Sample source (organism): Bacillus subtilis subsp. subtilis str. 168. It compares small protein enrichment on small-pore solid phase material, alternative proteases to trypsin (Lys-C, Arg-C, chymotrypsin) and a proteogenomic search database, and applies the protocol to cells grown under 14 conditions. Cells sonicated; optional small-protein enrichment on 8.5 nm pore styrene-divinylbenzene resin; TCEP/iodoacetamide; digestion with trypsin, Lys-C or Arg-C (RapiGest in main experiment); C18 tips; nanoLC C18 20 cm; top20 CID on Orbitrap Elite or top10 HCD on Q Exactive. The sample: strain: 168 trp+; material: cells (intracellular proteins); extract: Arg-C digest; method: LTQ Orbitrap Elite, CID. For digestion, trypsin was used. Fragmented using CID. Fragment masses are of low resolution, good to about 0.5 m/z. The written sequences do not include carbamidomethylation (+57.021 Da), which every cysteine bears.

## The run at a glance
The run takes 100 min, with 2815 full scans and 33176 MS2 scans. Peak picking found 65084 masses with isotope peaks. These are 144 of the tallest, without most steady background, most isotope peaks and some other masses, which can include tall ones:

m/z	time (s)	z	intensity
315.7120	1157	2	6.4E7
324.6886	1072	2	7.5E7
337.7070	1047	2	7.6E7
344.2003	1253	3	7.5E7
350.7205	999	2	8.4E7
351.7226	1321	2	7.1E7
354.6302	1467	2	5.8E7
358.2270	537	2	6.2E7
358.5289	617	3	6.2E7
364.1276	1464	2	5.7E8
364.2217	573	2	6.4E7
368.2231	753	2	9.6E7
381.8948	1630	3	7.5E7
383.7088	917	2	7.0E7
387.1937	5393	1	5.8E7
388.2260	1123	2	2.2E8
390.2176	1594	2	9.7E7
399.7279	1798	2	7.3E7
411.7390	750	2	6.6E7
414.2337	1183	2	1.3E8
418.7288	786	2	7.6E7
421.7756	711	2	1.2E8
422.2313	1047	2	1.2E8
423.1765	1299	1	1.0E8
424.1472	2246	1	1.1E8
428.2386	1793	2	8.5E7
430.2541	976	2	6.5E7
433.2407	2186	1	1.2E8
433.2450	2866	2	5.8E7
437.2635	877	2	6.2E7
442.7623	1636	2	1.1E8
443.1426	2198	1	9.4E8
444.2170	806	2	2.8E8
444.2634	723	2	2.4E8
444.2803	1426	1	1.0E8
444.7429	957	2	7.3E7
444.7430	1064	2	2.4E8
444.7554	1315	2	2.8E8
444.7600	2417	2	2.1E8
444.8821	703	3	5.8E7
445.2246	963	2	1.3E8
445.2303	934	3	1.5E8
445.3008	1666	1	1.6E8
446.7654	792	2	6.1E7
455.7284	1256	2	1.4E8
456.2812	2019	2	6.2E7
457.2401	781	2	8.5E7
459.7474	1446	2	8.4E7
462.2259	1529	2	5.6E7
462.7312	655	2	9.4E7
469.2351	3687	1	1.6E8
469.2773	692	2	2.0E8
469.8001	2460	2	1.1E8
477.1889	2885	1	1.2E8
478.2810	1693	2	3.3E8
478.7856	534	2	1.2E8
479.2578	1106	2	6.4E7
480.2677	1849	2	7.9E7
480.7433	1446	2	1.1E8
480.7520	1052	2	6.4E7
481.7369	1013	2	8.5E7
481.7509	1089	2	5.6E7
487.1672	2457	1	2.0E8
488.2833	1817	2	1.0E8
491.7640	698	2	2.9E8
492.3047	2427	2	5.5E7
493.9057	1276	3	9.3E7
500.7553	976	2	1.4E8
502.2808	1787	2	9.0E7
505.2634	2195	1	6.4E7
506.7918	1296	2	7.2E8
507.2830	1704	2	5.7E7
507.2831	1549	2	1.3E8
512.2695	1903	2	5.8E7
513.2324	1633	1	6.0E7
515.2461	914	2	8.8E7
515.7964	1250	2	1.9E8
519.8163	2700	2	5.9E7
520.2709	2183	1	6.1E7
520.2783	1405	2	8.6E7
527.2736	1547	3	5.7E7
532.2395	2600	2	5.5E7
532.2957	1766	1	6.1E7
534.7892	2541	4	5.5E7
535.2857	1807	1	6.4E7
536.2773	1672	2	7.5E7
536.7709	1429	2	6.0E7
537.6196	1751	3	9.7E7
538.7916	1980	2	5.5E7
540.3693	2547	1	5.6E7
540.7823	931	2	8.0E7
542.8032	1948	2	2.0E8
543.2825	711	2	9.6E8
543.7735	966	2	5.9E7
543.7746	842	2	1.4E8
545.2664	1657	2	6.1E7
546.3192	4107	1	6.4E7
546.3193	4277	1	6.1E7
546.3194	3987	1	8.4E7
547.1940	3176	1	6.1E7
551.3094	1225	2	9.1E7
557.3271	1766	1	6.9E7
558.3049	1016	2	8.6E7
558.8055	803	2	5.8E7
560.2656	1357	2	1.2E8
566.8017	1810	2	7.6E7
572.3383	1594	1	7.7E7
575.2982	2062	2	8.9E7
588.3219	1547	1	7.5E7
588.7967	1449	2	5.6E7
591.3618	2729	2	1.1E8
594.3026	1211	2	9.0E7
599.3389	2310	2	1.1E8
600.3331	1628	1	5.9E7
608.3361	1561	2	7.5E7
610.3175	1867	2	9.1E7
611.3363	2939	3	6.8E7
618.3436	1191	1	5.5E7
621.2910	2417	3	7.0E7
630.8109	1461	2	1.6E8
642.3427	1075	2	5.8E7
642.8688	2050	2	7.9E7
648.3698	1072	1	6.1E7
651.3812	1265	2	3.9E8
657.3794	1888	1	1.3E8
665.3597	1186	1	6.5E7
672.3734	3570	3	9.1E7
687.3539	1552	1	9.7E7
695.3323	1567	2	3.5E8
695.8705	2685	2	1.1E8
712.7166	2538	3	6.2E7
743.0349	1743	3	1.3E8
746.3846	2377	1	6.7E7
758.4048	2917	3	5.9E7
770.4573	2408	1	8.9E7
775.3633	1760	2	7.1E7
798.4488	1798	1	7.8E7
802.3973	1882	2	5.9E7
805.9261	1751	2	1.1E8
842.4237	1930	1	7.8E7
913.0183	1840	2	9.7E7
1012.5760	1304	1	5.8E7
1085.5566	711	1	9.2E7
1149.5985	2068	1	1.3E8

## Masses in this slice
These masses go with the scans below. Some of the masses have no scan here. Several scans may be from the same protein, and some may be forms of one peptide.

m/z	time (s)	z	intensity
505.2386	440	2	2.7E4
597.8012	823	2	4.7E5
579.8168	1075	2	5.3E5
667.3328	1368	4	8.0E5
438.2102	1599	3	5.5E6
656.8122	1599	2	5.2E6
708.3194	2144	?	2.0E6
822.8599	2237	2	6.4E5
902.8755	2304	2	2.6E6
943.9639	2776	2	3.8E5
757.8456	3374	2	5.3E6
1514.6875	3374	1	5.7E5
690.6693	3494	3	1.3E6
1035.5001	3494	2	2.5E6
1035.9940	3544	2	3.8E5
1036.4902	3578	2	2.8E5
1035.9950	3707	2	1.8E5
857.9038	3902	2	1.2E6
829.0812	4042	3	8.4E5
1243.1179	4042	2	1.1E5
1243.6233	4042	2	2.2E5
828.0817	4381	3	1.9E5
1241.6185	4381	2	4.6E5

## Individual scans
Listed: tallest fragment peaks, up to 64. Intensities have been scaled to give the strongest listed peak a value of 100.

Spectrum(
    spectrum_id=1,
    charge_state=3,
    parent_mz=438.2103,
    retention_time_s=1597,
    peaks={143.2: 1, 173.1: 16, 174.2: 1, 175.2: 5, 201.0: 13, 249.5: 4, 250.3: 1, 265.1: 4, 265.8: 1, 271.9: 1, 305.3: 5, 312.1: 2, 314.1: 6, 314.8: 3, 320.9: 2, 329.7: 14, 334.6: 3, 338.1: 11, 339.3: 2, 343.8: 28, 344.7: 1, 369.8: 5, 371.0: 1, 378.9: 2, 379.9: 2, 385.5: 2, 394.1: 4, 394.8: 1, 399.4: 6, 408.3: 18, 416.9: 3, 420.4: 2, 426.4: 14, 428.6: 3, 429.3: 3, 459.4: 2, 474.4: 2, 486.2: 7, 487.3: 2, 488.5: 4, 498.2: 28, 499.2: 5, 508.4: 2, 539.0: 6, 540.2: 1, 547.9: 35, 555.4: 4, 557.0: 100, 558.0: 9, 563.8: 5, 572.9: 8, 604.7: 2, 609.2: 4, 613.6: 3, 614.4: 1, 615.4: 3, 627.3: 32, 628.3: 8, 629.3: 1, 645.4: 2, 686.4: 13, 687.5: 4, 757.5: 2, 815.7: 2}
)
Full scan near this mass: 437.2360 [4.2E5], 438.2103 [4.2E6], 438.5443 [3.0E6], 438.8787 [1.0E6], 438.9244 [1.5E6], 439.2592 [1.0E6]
Call: SLKDLEECYR, 99%
Peak identities:
y8++	557.0
y8-H2O++	547.9
y4+	627.3
b6++	343.8
y3+	498.2
b7++	408.3
a2+	173.1
y6-H2O++	426.4
b6+	686.4
b2+	201.0
y2+	338.1
y4+ 13C	628.3
y4++	314.1
y1+	175.2
y3+ 13C	499.2
y4-H2O+	609.2
b8++	488.5
b6+ 13C	687.5
y5++	378.9

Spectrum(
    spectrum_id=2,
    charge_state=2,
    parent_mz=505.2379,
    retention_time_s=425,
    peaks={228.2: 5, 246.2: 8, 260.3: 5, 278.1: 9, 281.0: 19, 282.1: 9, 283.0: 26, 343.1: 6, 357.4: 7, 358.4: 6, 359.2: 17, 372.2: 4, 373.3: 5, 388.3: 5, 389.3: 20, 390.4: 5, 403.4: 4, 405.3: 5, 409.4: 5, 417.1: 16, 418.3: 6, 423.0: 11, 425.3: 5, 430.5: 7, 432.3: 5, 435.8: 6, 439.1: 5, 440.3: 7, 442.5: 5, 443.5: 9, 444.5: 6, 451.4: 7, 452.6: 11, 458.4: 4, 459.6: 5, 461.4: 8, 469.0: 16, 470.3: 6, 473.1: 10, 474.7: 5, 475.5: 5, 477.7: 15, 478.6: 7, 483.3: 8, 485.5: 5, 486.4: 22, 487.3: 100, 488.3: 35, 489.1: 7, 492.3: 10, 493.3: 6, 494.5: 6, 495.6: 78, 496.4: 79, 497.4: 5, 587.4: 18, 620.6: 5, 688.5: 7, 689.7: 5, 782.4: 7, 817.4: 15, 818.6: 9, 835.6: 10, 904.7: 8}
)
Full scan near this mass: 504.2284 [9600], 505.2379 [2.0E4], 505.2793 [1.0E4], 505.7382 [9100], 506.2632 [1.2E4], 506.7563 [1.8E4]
Call: VKETETESS, 99%
Peak identities:
parent-H2O++	496.4
b5+	587.4
b7+	817.4
y4+	423.0
b7+ 13C	818.6
b8+	904.7
b6+	688.5
y7+	782.4
b4-H2O+	440.3
b3+	357.4
b2+	228.2
b4+	458.4

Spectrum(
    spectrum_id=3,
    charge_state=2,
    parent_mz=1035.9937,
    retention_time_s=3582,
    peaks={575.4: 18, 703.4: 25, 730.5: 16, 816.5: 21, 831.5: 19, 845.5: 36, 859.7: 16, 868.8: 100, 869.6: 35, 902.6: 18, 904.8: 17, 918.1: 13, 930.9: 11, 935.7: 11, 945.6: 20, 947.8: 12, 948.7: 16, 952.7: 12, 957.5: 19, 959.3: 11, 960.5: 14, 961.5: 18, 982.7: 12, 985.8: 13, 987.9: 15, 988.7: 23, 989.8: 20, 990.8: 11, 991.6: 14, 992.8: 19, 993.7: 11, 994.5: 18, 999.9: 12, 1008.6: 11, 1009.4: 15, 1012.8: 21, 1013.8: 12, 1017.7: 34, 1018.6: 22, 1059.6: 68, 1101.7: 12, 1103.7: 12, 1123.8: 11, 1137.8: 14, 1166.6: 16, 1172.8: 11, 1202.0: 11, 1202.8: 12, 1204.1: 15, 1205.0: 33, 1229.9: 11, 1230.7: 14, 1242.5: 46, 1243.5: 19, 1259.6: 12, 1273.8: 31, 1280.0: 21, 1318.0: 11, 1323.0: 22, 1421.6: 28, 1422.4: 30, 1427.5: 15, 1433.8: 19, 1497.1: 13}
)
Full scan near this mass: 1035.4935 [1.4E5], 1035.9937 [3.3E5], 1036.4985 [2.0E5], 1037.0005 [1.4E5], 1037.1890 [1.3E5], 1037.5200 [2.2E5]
Call: FFDDLCTINEIQSLAQ[Deamidated]R, 85%; or FFDDLCTINEIQ[Deamidated]SLAQR, 5%
Localization is not certain.
Peak identities under the best match:
y9+	1059.6
y11+	1273.8
y6+	703.4
y7+	816.5
y8+	945.6
y12+	1433.8
y14++	831.5
y5+	575.4
b8-H2O+	994.5
y10+	1172.8

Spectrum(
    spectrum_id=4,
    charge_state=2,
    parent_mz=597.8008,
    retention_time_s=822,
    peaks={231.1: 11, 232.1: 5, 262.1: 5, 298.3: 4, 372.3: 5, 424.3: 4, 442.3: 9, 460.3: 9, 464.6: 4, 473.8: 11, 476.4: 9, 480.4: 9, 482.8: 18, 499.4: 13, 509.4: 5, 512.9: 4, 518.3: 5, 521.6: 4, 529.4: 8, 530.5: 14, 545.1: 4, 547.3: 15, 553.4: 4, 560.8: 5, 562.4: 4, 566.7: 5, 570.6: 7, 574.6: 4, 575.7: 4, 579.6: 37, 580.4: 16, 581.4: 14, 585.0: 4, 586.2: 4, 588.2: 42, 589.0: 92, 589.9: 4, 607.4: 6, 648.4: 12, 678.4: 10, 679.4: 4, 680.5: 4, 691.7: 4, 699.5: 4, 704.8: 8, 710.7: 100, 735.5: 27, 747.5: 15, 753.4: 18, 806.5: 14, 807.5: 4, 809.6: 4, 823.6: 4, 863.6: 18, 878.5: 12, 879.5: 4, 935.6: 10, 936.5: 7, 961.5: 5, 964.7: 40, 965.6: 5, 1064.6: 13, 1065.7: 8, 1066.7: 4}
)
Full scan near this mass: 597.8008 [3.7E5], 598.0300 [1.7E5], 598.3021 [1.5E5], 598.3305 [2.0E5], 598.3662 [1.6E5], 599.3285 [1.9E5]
Call: TETGASTATISR, 99%
Peak identities:
parent-H2O++	589.0
y10+	964.7
y7+	735.5
y9+	863.6
y10++	482.8
b6+	547.3
y8+	806.5
y6+	648.4
b2+	231.1
y10-H2O++	473.8
y4+	476.4
b5-H2O+	442.3
b5+	460.3
y5-H2O+ or b6-H2O+	529.4
y10+ 13C	965.6
y2+	262.1
y8+ 13C	807.5

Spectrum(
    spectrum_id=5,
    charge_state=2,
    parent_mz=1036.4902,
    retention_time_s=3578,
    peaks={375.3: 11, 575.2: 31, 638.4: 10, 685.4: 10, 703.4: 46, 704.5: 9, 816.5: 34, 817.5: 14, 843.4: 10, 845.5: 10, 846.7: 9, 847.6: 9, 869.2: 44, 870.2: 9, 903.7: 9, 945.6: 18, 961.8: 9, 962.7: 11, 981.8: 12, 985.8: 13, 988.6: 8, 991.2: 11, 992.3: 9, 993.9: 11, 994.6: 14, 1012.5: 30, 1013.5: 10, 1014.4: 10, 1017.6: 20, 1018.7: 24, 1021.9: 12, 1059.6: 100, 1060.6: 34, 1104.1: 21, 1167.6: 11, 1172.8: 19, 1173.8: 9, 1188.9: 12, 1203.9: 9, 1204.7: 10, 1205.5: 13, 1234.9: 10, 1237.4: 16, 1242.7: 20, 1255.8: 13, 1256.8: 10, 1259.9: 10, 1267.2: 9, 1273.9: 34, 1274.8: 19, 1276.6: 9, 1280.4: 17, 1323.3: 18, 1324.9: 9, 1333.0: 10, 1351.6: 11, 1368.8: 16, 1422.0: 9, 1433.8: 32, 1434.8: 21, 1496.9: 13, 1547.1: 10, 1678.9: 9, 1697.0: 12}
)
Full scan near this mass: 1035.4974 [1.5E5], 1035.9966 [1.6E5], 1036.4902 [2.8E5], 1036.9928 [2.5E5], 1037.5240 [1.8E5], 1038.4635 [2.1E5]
Call: FFDDLCTINEIQSLAQ[Deamidated]R picked at isotope +1, 90%
Peak identities:
y9+	1059.6
y6+	703.4
y7+	816.5
y9+ 13C	1060.6
y11+	1273.9
y12+	1433.8
y5+	575.2
b8+	1012.5
y12+ 13C	1434.8
y10+	1172.8
y11+ 13C	1274.8
y8+	945.6
b11+	1368.8
y7+ 13C	817.5
b8-H2O+	994.6
y11-H2O+ or b10+	1255.8
b12+	1496.9
b14+	1697.0
y3+	375.3
y16++	962.7
b11-NH3+	1351.6
b8+ 13C	1013.5
y6-H2O+	685.4
b5+	638.4
y6+ 13C	704.5
y10+ 13C	1173.8
b14-H2O+	1678.9

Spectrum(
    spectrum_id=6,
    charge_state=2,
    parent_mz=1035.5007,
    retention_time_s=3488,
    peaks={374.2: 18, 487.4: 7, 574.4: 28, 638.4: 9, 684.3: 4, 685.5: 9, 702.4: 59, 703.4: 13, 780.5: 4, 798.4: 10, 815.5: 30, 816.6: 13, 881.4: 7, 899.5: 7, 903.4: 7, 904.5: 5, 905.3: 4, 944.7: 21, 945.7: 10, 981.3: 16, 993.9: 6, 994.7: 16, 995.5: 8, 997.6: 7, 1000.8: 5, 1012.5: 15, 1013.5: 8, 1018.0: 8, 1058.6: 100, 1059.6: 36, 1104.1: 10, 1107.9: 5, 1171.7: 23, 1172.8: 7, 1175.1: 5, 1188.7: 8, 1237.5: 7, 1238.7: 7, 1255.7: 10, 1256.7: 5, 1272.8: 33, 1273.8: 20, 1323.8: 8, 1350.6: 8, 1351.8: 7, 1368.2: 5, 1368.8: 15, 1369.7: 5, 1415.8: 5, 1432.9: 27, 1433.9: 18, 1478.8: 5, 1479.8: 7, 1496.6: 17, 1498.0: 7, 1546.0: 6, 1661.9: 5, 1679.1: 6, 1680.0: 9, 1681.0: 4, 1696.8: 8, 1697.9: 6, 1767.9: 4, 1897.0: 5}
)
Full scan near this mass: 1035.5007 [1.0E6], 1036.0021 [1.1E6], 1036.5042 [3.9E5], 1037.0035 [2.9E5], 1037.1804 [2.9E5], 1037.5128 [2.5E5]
Call: FFDDLCTINEIQSLAQR, 99%
Peak identities:
y9+	1058.6
y6+	702.4
y9+ 13C	1059.6
y11+	1272.8
y7+	815.5
y5+	574.4
y12+	1432.9
y10+	1171.7
y8+	944.7
y11+ 13C	1273.8
y3+	374.2
y12+ 13C	1433.9
b12+	1496.6
b8-H2O+	994.7
b8+	1012.5
b11+	1368.8
y6+ 13C	703.4
y7+ 13C	816.6
b10+ or y11-NH3+	1255.7
b6+	798.4
y8+ 13C	945.7
b5+	638.4
b14-NH3+	1680.0
y6-NH3+	685.5
b14+	1696.8
b8+ 13C	1013.5
b11-H2O+	1350.6
b8-H2O+ 13C	995.5
y10+ 13C	1172.8
b7+	899.5
b10-H2O+	1237.5
b12-NH3+	1479.8
y4+	487.4
b7-H2O+	881.4
b14+ 13C	1697.9
y13+	1546.0
y12-NH3+	1415.8
b11+ 13C	1369.7
b12-H2O+	1478.8
b6-H2O+	780.5
b15+	1767.9
b14-NH3+ 13C	1681.0

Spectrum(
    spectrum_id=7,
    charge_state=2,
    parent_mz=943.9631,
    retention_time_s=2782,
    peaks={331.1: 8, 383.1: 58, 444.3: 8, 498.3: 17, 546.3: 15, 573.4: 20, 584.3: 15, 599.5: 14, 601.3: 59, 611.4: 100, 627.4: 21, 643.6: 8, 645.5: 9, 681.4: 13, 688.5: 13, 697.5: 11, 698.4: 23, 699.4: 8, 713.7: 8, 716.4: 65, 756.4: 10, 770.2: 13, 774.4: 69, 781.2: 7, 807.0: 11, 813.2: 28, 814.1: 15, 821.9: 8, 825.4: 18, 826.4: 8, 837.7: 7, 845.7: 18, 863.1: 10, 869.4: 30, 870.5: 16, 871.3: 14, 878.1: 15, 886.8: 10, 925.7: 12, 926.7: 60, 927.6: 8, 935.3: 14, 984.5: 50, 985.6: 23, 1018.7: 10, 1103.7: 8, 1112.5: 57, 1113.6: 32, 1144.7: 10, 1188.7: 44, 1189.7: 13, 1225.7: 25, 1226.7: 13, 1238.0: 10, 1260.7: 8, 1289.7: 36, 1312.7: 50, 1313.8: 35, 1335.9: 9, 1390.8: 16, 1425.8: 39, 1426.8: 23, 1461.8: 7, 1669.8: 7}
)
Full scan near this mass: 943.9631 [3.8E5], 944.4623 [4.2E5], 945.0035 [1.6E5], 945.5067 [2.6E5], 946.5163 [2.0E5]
Relative to scan 1, this peptide measures about 574.30 Da heavier. Recurring here: that scan's y3+ and y4+. Shifted by that mass: that scan's b6+ to 1260.7 (b11+ here).
Call: FNSILSLKDLEECYR, 99%
Peak identities:
y8+	1112.5
y10+	1312.7
y7+	984.5
y11+	1425.8
y10+ 13C	1313.8
y8+ 13C	1113.6
y6+	869.4
y9+	1225.7
y7+ 13C	985.6
y11+ 13C	1426.8
y4+	627.4
y3+	498.3
parent-H2O++	935.3
y9+ 13C	1226.7
y12++	770.2
y5+	756.4
b9+	1018.7
b6-NH3+	645.5
b4-H2O+	444.3
b3-H2O+	331.1
b11+	1260.7
a10+	1103.7
y11++	713.7

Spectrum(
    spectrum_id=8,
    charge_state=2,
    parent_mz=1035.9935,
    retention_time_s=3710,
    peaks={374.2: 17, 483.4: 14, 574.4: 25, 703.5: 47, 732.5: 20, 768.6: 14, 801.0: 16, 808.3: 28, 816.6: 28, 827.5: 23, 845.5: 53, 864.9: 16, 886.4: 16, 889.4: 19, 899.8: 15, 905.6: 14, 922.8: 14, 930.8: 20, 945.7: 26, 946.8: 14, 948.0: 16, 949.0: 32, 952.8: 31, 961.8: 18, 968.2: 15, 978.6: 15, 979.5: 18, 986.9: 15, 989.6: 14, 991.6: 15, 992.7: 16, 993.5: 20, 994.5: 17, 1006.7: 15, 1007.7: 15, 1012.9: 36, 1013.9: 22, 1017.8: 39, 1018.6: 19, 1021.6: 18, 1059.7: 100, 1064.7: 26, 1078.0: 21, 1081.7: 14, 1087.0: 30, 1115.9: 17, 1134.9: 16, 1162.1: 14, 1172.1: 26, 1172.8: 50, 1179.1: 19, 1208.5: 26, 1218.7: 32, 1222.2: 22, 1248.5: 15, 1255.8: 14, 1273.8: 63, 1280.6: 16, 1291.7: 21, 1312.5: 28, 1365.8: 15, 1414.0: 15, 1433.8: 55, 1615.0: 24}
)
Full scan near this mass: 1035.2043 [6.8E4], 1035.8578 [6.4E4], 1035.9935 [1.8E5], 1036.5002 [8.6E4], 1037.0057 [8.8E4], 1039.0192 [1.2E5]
Same precursor as scan 3, but 2 min later. A modification may sit on another residue here, which would move the fragments between the two sites. The peaks in common include scan 3's y6+, y7+, y8+, y9+, y10+, y11+ and y12+.
Call: FFDDLCTINEIQ[Deamidated]SLAQR, 98%
Peak identities:
y9+	1059.7
y11+	1273.8
y12+	1433.8
y10+	1172.8
y6+	703.5
y7+	816.6
y8+	945.7
y5+	574.4
y3+	374.2
b10+ or y11-H2O+	1255.8
y8+ 13C	946.8

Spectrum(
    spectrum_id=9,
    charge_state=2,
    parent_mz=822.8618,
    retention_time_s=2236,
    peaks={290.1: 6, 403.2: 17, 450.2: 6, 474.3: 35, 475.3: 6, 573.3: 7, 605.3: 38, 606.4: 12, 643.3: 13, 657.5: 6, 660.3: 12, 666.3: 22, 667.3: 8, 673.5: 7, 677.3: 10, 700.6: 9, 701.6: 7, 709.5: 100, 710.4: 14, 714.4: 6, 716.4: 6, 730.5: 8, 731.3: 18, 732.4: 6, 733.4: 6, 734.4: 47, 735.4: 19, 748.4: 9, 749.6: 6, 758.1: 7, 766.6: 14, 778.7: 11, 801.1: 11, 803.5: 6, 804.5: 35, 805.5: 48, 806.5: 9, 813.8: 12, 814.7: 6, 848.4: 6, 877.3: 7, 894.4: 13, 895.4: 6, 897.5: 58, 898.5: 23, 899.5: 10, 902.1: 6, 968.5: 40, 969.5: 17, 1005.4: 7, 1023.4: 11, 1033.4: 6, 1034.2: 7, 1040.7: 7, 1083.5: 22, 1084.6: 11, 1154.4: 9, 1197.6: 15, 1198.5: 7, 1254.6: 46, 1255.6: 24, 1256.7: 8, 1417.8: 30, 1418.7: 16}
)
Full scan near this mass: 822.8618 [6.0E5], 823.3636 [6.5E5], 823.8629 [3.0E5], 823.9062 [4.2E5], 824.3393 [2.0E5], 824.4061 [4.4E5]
Call: LNYGNDAYEMALDR, 99%
Peak identities:
y12++	709.5
y7+	897.5
y6+	734.4
y11+	1254.6
y8+	968.5
y5+	605.3
y4+	474.3
y12+	1417.8
y11+ 13C	1255.6
y7+ 13C	898.5
y9+	1083.5
y6+ 13C	735.4
b7-NH3+	731.3
y3+	403.2
y8+ 13C	969.5
y12+ 13C	1418.7
y10+	1197.6
y13++	766.6
b8-NH3+	894.4
parent-H2O++	813.8
b6-NH3+	660.3
y5+ 13C	606.4
y9+ 13C	1084.6
b9-NH3+	1023.4
b6+	677.3
y12-H2O++	700.6
b7+	748.4
b10-NH3+	1154.4
b7-H2O+	730.5
y10+ 13C	1198.5
y4+ 13C	475.3
b7-NH3+ 13C	732.4
b8-NH3+ 13C	895.4
y2+	290.1
y6-H2O+	716.4

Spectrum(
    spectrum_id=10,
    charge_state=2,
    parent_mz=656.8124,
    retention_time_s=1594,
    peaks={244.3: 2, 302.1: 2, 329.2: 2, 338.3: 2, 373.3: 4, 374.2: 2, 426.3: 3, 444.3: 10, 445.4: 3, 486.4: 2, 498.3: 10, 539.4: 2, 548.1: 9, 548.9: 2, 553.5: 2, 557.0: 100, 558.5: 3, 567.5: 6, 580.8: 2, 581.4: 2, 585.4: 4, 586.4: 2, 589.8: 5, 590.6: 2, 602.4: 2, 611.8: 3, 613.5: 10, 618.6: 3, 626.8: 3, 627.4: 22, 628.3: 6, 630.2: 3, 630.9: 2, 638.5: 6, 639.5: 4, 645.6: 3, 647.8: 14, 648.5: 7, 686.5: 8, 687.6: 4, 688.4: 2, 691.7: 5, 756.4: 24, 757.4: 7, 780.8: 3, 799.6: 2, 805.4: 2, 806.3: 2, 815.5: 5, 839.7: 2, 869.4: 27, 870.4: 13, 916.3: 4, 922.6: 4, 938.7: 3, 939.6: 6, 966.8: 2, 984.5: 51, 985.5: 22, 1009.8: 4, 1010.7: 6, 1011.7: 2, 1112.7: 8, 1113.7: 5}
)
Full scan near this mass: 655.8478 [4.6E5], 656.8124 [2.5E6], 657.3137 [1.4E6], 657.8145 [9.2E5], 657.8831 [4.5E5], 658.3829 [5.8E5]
Same neutral mass as scan 1, at another charge and at about the same time. Shared peaks include that scan's b6+, y2+, y3+, y4+ and y8++.
Call: SLKDLEECYR, 99%
Peak identities:
y8++	557.0
y7+	984.5
y6+	869.4
y5+	756.4
y7+ 13C	985.5
y4+	627.4
parent-H2O++	647.8
y6+ 13C	870.4
y3+	498.3
b4+	444.3
y9++	613.5
y8-H2O++	548.1
b6+	686.5
y8+	1112.7
y5+ 13C	757.4
y4+ 13C	628.3
y8+ 13C	1113.7
b7+	815.5
b6+ 13C	687.6
b4+ 13C	445.4
b4-H2O+	426.3
b5-H2O+	539.4
y2+	338.3

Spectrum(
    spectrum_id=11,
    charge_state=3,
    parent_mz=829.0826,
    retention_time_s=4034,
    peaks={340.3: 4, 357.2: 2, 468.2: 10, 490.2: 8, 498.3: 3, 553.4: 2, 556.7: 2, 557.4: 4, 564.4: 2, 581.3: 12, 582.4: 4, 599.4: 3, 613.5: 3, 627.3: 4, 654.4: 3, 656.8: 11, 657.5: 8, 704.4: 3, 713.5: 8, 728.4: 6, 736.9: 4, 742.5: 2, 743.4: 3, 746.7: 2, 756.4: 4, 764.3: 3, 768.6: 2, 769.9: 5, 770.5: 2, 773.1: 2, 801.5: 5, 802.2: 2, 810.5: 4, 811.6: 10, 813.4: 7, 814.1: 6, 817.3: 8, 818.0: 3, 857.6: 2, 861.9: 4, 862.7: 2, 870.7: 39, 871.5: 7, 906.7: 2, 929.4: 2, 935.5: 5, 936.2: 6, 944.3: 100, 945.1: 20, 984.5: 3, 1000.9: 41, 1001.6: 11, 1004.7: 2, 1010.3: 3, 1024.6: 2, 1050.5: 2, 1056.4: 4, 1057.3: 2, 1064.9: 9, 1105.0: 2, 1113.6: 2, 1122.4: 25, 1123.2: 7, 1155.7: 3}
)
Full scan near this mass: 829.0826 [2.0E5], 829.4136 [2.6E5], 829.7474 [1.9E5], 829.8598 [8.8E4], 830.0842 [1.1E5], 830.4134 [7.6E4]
Relative to scan 7, this peptide measures about 598.31 Da heavier. The peaks in common include that scan's y3+, y4+, y5+, y7+, y11++ and y12++.
Call: ELDQLFNSILSLKDLEECYR, 99%
Peak identities:
y15++	944.3
y16++	1000.9
y14++	870.7
y18++	1122.4
b5-H2O+	581.3
y10++	656.8
b4-H2O+	468.2
y17++	1064.9
y11++	713.5
y13++	813.4
b6-H2O+	728.4
y12++	769.9
y5+	756.4
y4+	627.3
b5-H2O+ 13C	582.4
b5+	599.4
y7+	984.5
y3+	498.3

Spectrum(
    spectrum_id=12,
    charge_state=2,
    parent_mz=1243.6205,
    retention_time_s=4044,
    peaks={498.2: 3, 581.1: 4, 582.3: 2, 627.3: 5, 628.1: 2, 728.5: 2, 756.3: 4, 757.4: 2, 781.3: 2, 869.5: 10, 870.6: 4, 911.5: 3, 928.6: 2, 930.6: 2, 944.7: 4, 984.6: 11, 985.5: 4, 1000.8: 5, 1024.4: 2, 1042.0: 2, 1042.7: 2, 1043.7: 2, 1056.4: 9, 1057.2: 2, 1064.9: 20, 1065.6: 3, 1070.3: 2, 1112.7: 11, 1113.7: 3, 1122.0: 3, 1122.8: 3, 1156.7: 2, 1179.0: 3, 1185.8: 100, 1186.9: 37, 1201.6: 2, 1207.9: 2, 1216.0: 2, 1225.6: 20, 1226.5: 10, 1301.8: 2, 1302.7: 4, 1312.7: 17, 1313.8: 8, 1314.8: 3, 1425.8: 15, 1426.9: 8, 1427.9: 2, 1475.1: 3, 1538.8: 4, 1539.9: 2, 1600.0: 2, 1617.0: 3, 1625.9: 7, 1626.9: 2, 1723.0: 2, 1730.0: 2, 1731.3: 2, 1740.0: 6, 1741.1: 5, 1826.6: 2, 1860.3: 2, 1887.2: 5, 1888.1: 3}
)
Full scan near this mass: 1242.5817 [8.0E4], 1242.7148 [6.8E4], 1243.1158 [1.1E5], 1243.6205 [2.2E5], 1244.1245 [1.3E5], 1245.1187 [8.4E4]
Call: ELDQLFNSILSLKDLEECYR picked at isotope +1, 99%
Peak identities:
y9+	1225.6
y17++	1064.9
y10+	1312.7
y11+	1425.8
y8+	1112.7
y7+	984.6
y6+	869.5
y9+ 13C	1226.5
y10+ 13C	1313.8
y11+ 13C	1426.9
y13+	1625.9
y14+	1740.0
y16++	1000.8
y14+ 13C	1741.1
y4+	627.3
y5+	756.3
y12+	1538.8
y7+ 13C	985.5
y8+ 13C	1113.7
b14+	1617.0
y3+	498.2
y13+ 13C	1626.9
y14-NH3+	1723.0
b14-NH3+	1600.0
b10-NH3+	1156.7
b6-H2O+	728.5
y4+ 13C	628.1
y5+ 13C	757.4
y12+ 13C	1539.9
b15+	1730.0

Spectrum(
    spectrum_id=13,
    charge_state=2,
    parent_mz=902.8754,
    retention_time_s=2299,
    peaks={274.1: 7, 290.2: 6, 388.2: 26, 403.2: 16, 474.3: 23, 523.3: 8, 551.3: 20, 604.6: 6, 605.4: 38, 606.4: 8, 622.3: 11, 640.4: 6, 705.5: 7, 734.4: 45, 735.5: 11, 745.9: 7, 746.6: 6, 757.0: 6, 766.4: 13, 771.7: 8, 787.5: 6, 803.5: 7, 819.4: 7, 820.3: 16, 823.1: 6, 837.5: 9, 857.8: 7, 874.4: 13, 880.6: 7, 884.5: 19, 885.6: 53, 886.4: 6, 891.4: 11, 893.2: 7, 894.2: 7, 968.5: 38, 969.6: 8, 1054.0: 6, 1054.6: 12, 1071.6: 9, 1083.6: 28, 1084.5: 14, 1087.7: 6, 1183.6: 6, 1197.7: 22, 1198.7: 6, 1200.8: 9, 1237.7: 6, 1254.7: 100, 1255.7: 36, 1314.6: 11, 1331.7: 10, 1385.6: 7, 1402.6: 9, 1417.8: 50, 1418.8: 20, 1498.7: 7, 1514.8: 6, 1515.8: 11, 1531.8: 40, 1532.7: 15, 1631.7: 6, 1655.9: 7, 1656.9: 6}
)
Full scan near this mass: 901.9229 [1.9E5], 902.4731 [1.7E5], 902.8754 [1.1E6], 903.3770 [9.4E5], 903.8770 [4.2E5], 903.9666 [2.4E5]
Relative to scan 9, this peptide measures about 160.03 Da heavier. Shared peaks include scan 9's y5+, y6+, y8+, y9+, y10+, y11+, y12+ and y13++. Moved by the same mass: scan 9's b6+ to 837.5 (b7+ here).
Call: CLNYGNDAYEMALDR, 99%
Peak identities:
y11+	1254.7
y12+	1417.8
y6+	734.4
y13+	1531.8
y5+	605.4
y8+	968.5
y11+ 13C	1255.7
y9+	1083.6
b3+	388.2
y4+	474.3
y10+	1197.7
b4+	551.3
y12+ 13C	1418.8
b7-NH3+	820.3
y3+	403.2
y13+ 13C	1532.7
y9+ 13C	1084.5
y13++	766.4
b11-NH3+	1314.6
y6+ 13C	735.5
b13+	1515.8
b8-NH3+	891.4
b11+	1331.7
b9+	1071.6
b12+	1402.6
b7+	837.5
y8+ 13C	969.6
a4+	523.3
y5+ 13C	606.4
b13-NH3+	1498.7
b2+	274.1
b6-NH3+	705.5
b7-H2O+	819.4
b12-NH3+	1385.6
y14++	823.1
y11-NH3+	1237.7
y13-NH3+	1514.8
b10-NH3+	1183.6
y2+	290.2
y10+ 13C	1198.7

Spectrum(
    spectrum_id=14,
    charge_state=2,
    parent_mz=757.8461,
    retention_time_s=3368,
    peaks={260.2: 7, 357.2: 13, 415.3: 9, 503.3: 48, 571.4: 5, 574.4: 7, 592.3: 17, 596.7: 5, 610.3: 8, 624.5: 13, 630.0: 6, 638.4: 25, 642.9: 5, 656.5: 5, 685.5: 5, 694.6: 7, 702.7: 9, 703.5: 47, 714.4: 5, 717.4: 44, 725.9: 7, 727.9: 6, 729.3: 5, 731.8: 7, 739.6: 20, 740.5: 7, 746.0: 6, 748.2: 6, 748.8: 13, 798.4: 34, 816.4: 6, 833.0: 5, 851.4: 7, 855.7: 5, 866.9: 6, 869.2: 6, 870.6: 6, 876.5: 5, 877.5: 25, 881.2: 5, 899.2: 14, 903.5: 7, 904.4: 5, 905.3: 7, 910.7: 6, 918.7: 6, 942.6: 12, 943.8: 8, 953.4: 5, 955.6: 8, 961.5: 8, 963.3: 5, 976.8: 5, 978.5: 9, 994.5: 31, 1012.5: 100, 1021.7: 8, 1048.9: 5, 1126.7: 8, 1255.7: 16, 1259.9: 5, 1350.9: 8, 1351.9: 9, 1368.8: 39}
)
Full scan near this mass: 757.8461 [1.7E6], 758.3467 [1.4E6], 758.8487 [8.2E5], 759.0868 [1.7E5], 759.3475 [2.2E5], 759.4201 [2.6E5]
Compared with scan 6, the neutral mass is about 555.31 Da lighter. Recurring here: that scan's b5+, b6+, b7+, b8+ and b11+. Shifted by that mass: scan 6's y7+ to 260.2 (y2+ here), y9+ to 503.3 (y4+ here), y11+ to 717.4 (y6+ here), y12+ to 877.5 (y7+ here).
Call: FFDDLCTINEIQ, 99%
Peak identities:
b8+	1012.5
y4+	503.3
y6+	717.4
b11+	1368.8
b6+	798.4
b8-H2O+	994.5
b5+	638.4
y7+	877.5
b10+	1255.7
b7+	899.2
parent-H2O++	748.8
b9+	1126.7
a5+	610.3
y2+	260.2

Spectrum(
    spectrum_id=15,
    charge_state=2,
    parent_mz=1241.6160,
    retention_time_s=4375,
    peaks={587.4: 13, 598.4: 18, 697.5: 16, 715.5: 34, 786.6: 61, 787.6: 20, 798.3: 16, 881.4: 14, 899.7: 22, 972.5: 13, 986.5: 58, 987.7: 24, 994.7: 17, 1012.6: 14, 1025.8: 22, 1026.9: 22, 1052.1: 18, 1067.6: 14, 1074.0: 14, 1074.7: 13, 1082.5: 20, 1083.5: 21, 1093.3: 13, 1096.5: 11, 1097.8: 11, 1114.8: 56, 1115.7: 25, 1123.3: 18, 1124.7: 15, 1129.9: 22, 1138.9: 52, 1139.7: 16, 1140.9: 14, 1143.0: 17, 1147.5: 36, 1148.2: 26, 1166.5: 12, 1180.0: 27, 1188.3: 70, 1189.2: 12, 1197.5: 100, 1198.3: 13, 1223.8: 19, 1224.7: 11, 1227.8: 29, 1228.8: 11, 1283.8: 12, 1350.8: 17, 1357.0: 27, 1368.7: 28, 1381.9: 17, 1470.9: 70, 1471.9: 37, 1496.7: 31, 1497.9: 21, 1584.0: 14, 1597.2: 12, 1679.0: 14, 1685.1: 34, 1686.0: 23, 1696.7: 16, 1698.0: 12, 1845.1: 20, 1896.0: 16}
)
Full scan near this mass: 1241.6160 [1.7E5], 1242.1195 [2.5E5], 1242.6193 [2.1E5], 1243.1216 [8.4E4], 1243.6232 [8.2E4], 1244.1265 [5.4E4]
Relative to scan 6, this peptide measures about 412.23 Da heavier. The peaks in common include that scan's b6+, b8+, b11+, b12+ and b14+. Shifted by that mass: scan 6's y3+ to 786.6 (y7+ here), y4+ to 899.7 (y8+ here), y5+ to 986.5 (y9+ here), y6+ to 1114.8 (y10+ here), y7+ to 1227.8 (y11+ here).
Call: FFDDLCTINEIQSLAQRLEVA, 99%
Peak identities:
b20++	1197.5
y13+	1470.9
y7+	786.6
y9+	986.5
y10+	1114.8
y13+ 13C	1471.9
b19++	1147.5
y15+	1685.1
y6+	715.5
b12+	1496.7
y11+	1227.8
b11+	1368.7
y12+	1357.0
y10+ 13C	1115.7
y9+ 13C	987.7
y15+ 13C	1686.0
y8+	899.7
b12+ 13C	1497.9
y7+ 13C	787.6
y16+	1845.1
b11-H2O+	1350.8
b8-H2O+	994.7
y6-H2O+	697.5
b16+	1896.0
b6+	798.3
b14+	1696.7
b8+	1012.6
b14-H2O+	1679.0
y14+	1584.0
b7-H2O+	881.4
y5+	587.4
y10-NH3+	1097.8
y11+ 13C	1228.8

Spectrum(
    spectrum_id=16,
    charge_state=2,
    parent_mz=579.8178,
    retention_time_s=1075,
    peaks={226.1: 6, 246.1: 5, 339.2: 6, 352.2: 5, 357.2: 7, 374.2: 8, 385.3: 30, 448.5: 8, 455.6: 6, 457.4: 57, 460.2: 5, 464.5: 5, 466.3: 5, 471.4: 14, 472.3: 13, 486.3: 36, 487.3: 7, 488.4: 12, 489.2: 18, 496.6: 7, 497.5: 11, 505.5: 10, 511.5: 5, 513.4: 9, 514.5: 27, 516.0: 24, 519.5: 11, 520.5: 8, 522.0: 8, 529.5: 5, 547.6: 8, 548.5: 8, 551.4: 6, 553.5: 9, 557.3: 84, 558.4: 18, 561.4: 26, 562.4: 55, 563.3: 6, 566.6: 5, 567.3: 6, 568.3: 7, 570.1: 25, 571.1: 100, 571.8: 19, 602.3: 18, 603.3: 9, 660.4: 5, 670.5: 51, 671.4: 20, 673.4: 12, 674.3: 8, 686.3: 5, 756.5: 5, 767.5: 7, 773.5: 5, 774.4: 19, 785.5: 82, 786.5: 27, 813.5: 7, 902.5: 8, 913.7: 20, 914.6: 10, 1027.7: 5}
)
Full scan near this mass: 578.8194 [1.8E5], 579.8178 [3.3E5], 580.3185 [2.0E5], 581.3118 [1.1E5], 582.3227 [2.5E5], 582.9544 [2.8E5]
Call: MNKDIATPIR, 99%
Peak identities:
parent-H2O++	571.1
y5+	557.3
y7+	785.5
y8++	457.4
y6+	670.5
y4+	486.3
y3+	385.3
y9++	514.5
y7+ 13C	786.5
y8+	913.7
y6+ 13C	671.4
b7+	774.4
b5+	602.3
b4+	489.2
y5+ 13C	558.4
b6+	673.4
y9-H2O++	505.5
y8+ 13C	914.6
b5+ 13C	603.3
b3+	374.2
y4+ 13C	487.3
y7-H2O+	767.5
b3-NH3+	357.2
y9+	1027.7
b2+	246.1
b7-H2O+	756.5

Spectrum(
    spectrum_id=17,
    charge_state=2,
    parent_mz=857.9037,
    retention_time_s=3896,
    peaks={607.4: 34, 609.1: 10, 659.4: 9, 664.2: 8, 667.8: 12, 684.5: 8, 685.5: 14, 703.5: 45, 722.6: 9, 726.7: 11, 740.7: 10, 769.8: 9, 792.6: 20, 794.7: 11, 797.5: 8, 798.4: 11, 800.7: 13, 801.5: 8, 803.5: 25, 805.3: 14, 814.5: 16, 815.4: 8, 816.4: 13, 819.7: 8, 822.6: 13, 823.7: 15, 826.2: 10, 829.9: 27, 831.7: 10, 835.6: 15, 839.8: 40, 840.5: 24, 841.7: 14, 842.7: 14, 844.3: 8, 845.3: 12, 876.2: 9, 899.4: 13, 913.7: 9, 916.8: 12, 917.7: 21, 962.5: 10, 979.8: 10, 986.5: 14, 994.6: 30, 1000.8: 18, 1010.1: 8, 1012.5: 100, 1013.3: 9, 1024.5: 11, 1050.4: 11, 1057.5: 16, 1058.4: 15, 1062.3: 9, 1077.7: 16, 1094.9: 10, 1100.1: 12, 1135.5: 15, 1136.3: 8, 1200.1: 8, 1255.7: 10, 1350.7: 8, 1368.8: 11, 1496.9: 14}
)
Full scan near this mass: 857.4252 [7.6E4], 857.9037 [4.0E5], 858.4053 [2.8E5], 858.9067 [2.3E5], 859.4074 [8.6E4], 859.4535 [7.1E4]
Compared with scan 14, the neutral mass is about 200.12 Da heavier. Shared peaks include scan 14's b6+, b8+, b10+ and b11+. Shifted by that mass: that scan's y4+ to 703.5 (y6+ here), y6+ to 917.7 (y8+ here), y7+ to 1077.7 (y9+ here).
Call: FFDDLCTINEIQSL, 99%
Peak identities:
b8+	1012.5
y6+	703.5
b8-H2O+	994.6
y8+	917.7
y9+	1077.7
b12+	1496.9
y6-H2O+	685.5
b6+	798.4
b11+	1368.8
b10+	1255.7
b8+ 13C	1013.3
b11-H2O+	1350.7

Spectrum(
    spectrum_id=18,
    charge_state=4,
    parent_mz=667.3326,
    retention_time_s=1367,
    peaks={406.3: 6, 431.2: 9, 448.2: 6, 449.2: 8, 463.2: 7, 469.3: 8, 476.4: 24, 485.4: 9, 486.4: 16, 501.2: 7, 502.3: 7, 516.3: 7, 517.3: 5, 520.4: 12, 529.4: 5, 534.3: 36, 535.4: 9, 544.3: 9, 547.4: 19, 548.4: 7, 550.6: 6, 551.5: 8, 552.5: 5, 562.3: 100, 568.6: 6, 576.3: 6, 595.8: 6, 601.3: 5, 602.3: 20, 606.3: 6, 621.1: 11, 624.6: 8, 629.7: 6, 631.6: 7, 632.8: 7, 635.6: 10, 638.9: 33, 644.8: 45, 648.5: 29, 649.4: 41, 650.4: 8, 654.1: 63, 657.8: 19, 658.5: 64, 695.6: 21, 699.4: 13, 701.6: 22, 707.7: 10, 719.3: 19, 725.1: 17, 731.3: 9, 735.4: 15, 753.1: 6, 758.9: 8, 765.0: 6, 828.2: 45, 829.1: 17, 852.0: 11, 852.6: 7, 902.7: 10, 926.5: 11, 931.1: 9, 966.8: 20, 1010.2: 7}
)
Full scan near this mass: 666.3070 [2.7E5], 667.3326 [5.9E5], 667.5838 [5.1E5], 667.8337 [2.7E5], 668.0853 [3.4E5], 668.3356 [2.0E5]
Compared with scan 4, the neutral mass is about 1471.71 Da heavier. Recurring here: that scan's y4+, y6+ and y7+.
Call: MLREGNTYHKIETETGASTATISR, 99%
Peak identities:
b17+++	644.8
y6+	648.5
y4+	476.4
b6+ or b19-H2O+++	701.6
b17++	966.8
y14++	719.3
y5+	547.4
y7+	735.4
b15++	902.7
b16++	931.1
y5+ 13C	548.4
b18++	1010.2
y5-H2O+	529.4

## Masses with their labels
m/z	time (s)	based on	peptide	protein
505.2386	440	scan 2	VKETETESS	yerC
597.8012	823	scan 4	TETGASTATISR	yerC
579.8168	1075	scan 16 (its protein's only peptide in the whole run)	MNKDIATPIR	rsmA (rests on one peptide)
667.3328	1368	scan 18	MLREGNTYHKIETETGASTATISR	yerC
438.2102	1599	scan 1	SLKDLEECYR	yerC
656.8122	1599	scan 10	SLKDLEECYR	yerC
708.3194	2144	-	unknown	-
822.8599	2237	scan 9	LNYGNDAYEMALDR	yerC
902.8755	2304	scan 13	CLNYGNDAYEMALDR	yerC
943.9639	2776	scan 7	FNSILSLKDLEECYR	yerC
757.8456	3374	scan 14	FFDDLCTINEIQ	yerC
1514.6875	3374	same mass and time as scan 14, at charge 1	FFDDLCTINEIQ	yerC
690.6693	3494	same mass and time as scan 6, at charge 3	FFDDLCTINEIQSLAQR	yerC
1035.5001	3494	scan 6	FFDDLCTINEIQSLAQR	yerC
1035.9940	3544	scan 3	FFDDLCTINEIQSLAQ[Deamidated]R (site uncertain)	yerC
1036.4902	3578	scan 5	FFDDLCTINEIQSLAQ[Deamidated]R picked at isotope +1	yerC
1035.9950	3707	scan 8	FFDDLCTINEIQ[Deamidated]SLAQR	yerC
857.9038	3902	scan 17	FFDDLCTINEIQSL	yerC
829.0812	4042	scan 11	ELDQLFNSILSLKDLEECYR	yerC
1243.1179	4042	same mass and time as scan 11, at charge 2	ELDQLFNSILSLKDLEECYR	yerC
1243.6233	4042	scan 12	ELDQLFNSILSLKDLEECYR picked at isotope +1	yerC
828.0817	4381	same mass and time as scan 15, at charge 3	FFDDLCTINEIQSLAQRLEVA	yerC
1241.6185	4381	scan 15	FFDDLCTINEIQSLAQRLEVA	yerC

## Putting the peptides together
- Scans 1, 2, 3, 4, 5, 6, 7, 8, 9, 10, 11, 12, 13, 14, 15, 17 and 18: 12 peptides of Uncharacterized protein YerC (yerC, Q7BVT7). These scans cover residues 10-50, 52-75 and 79-102 of its 104 residues.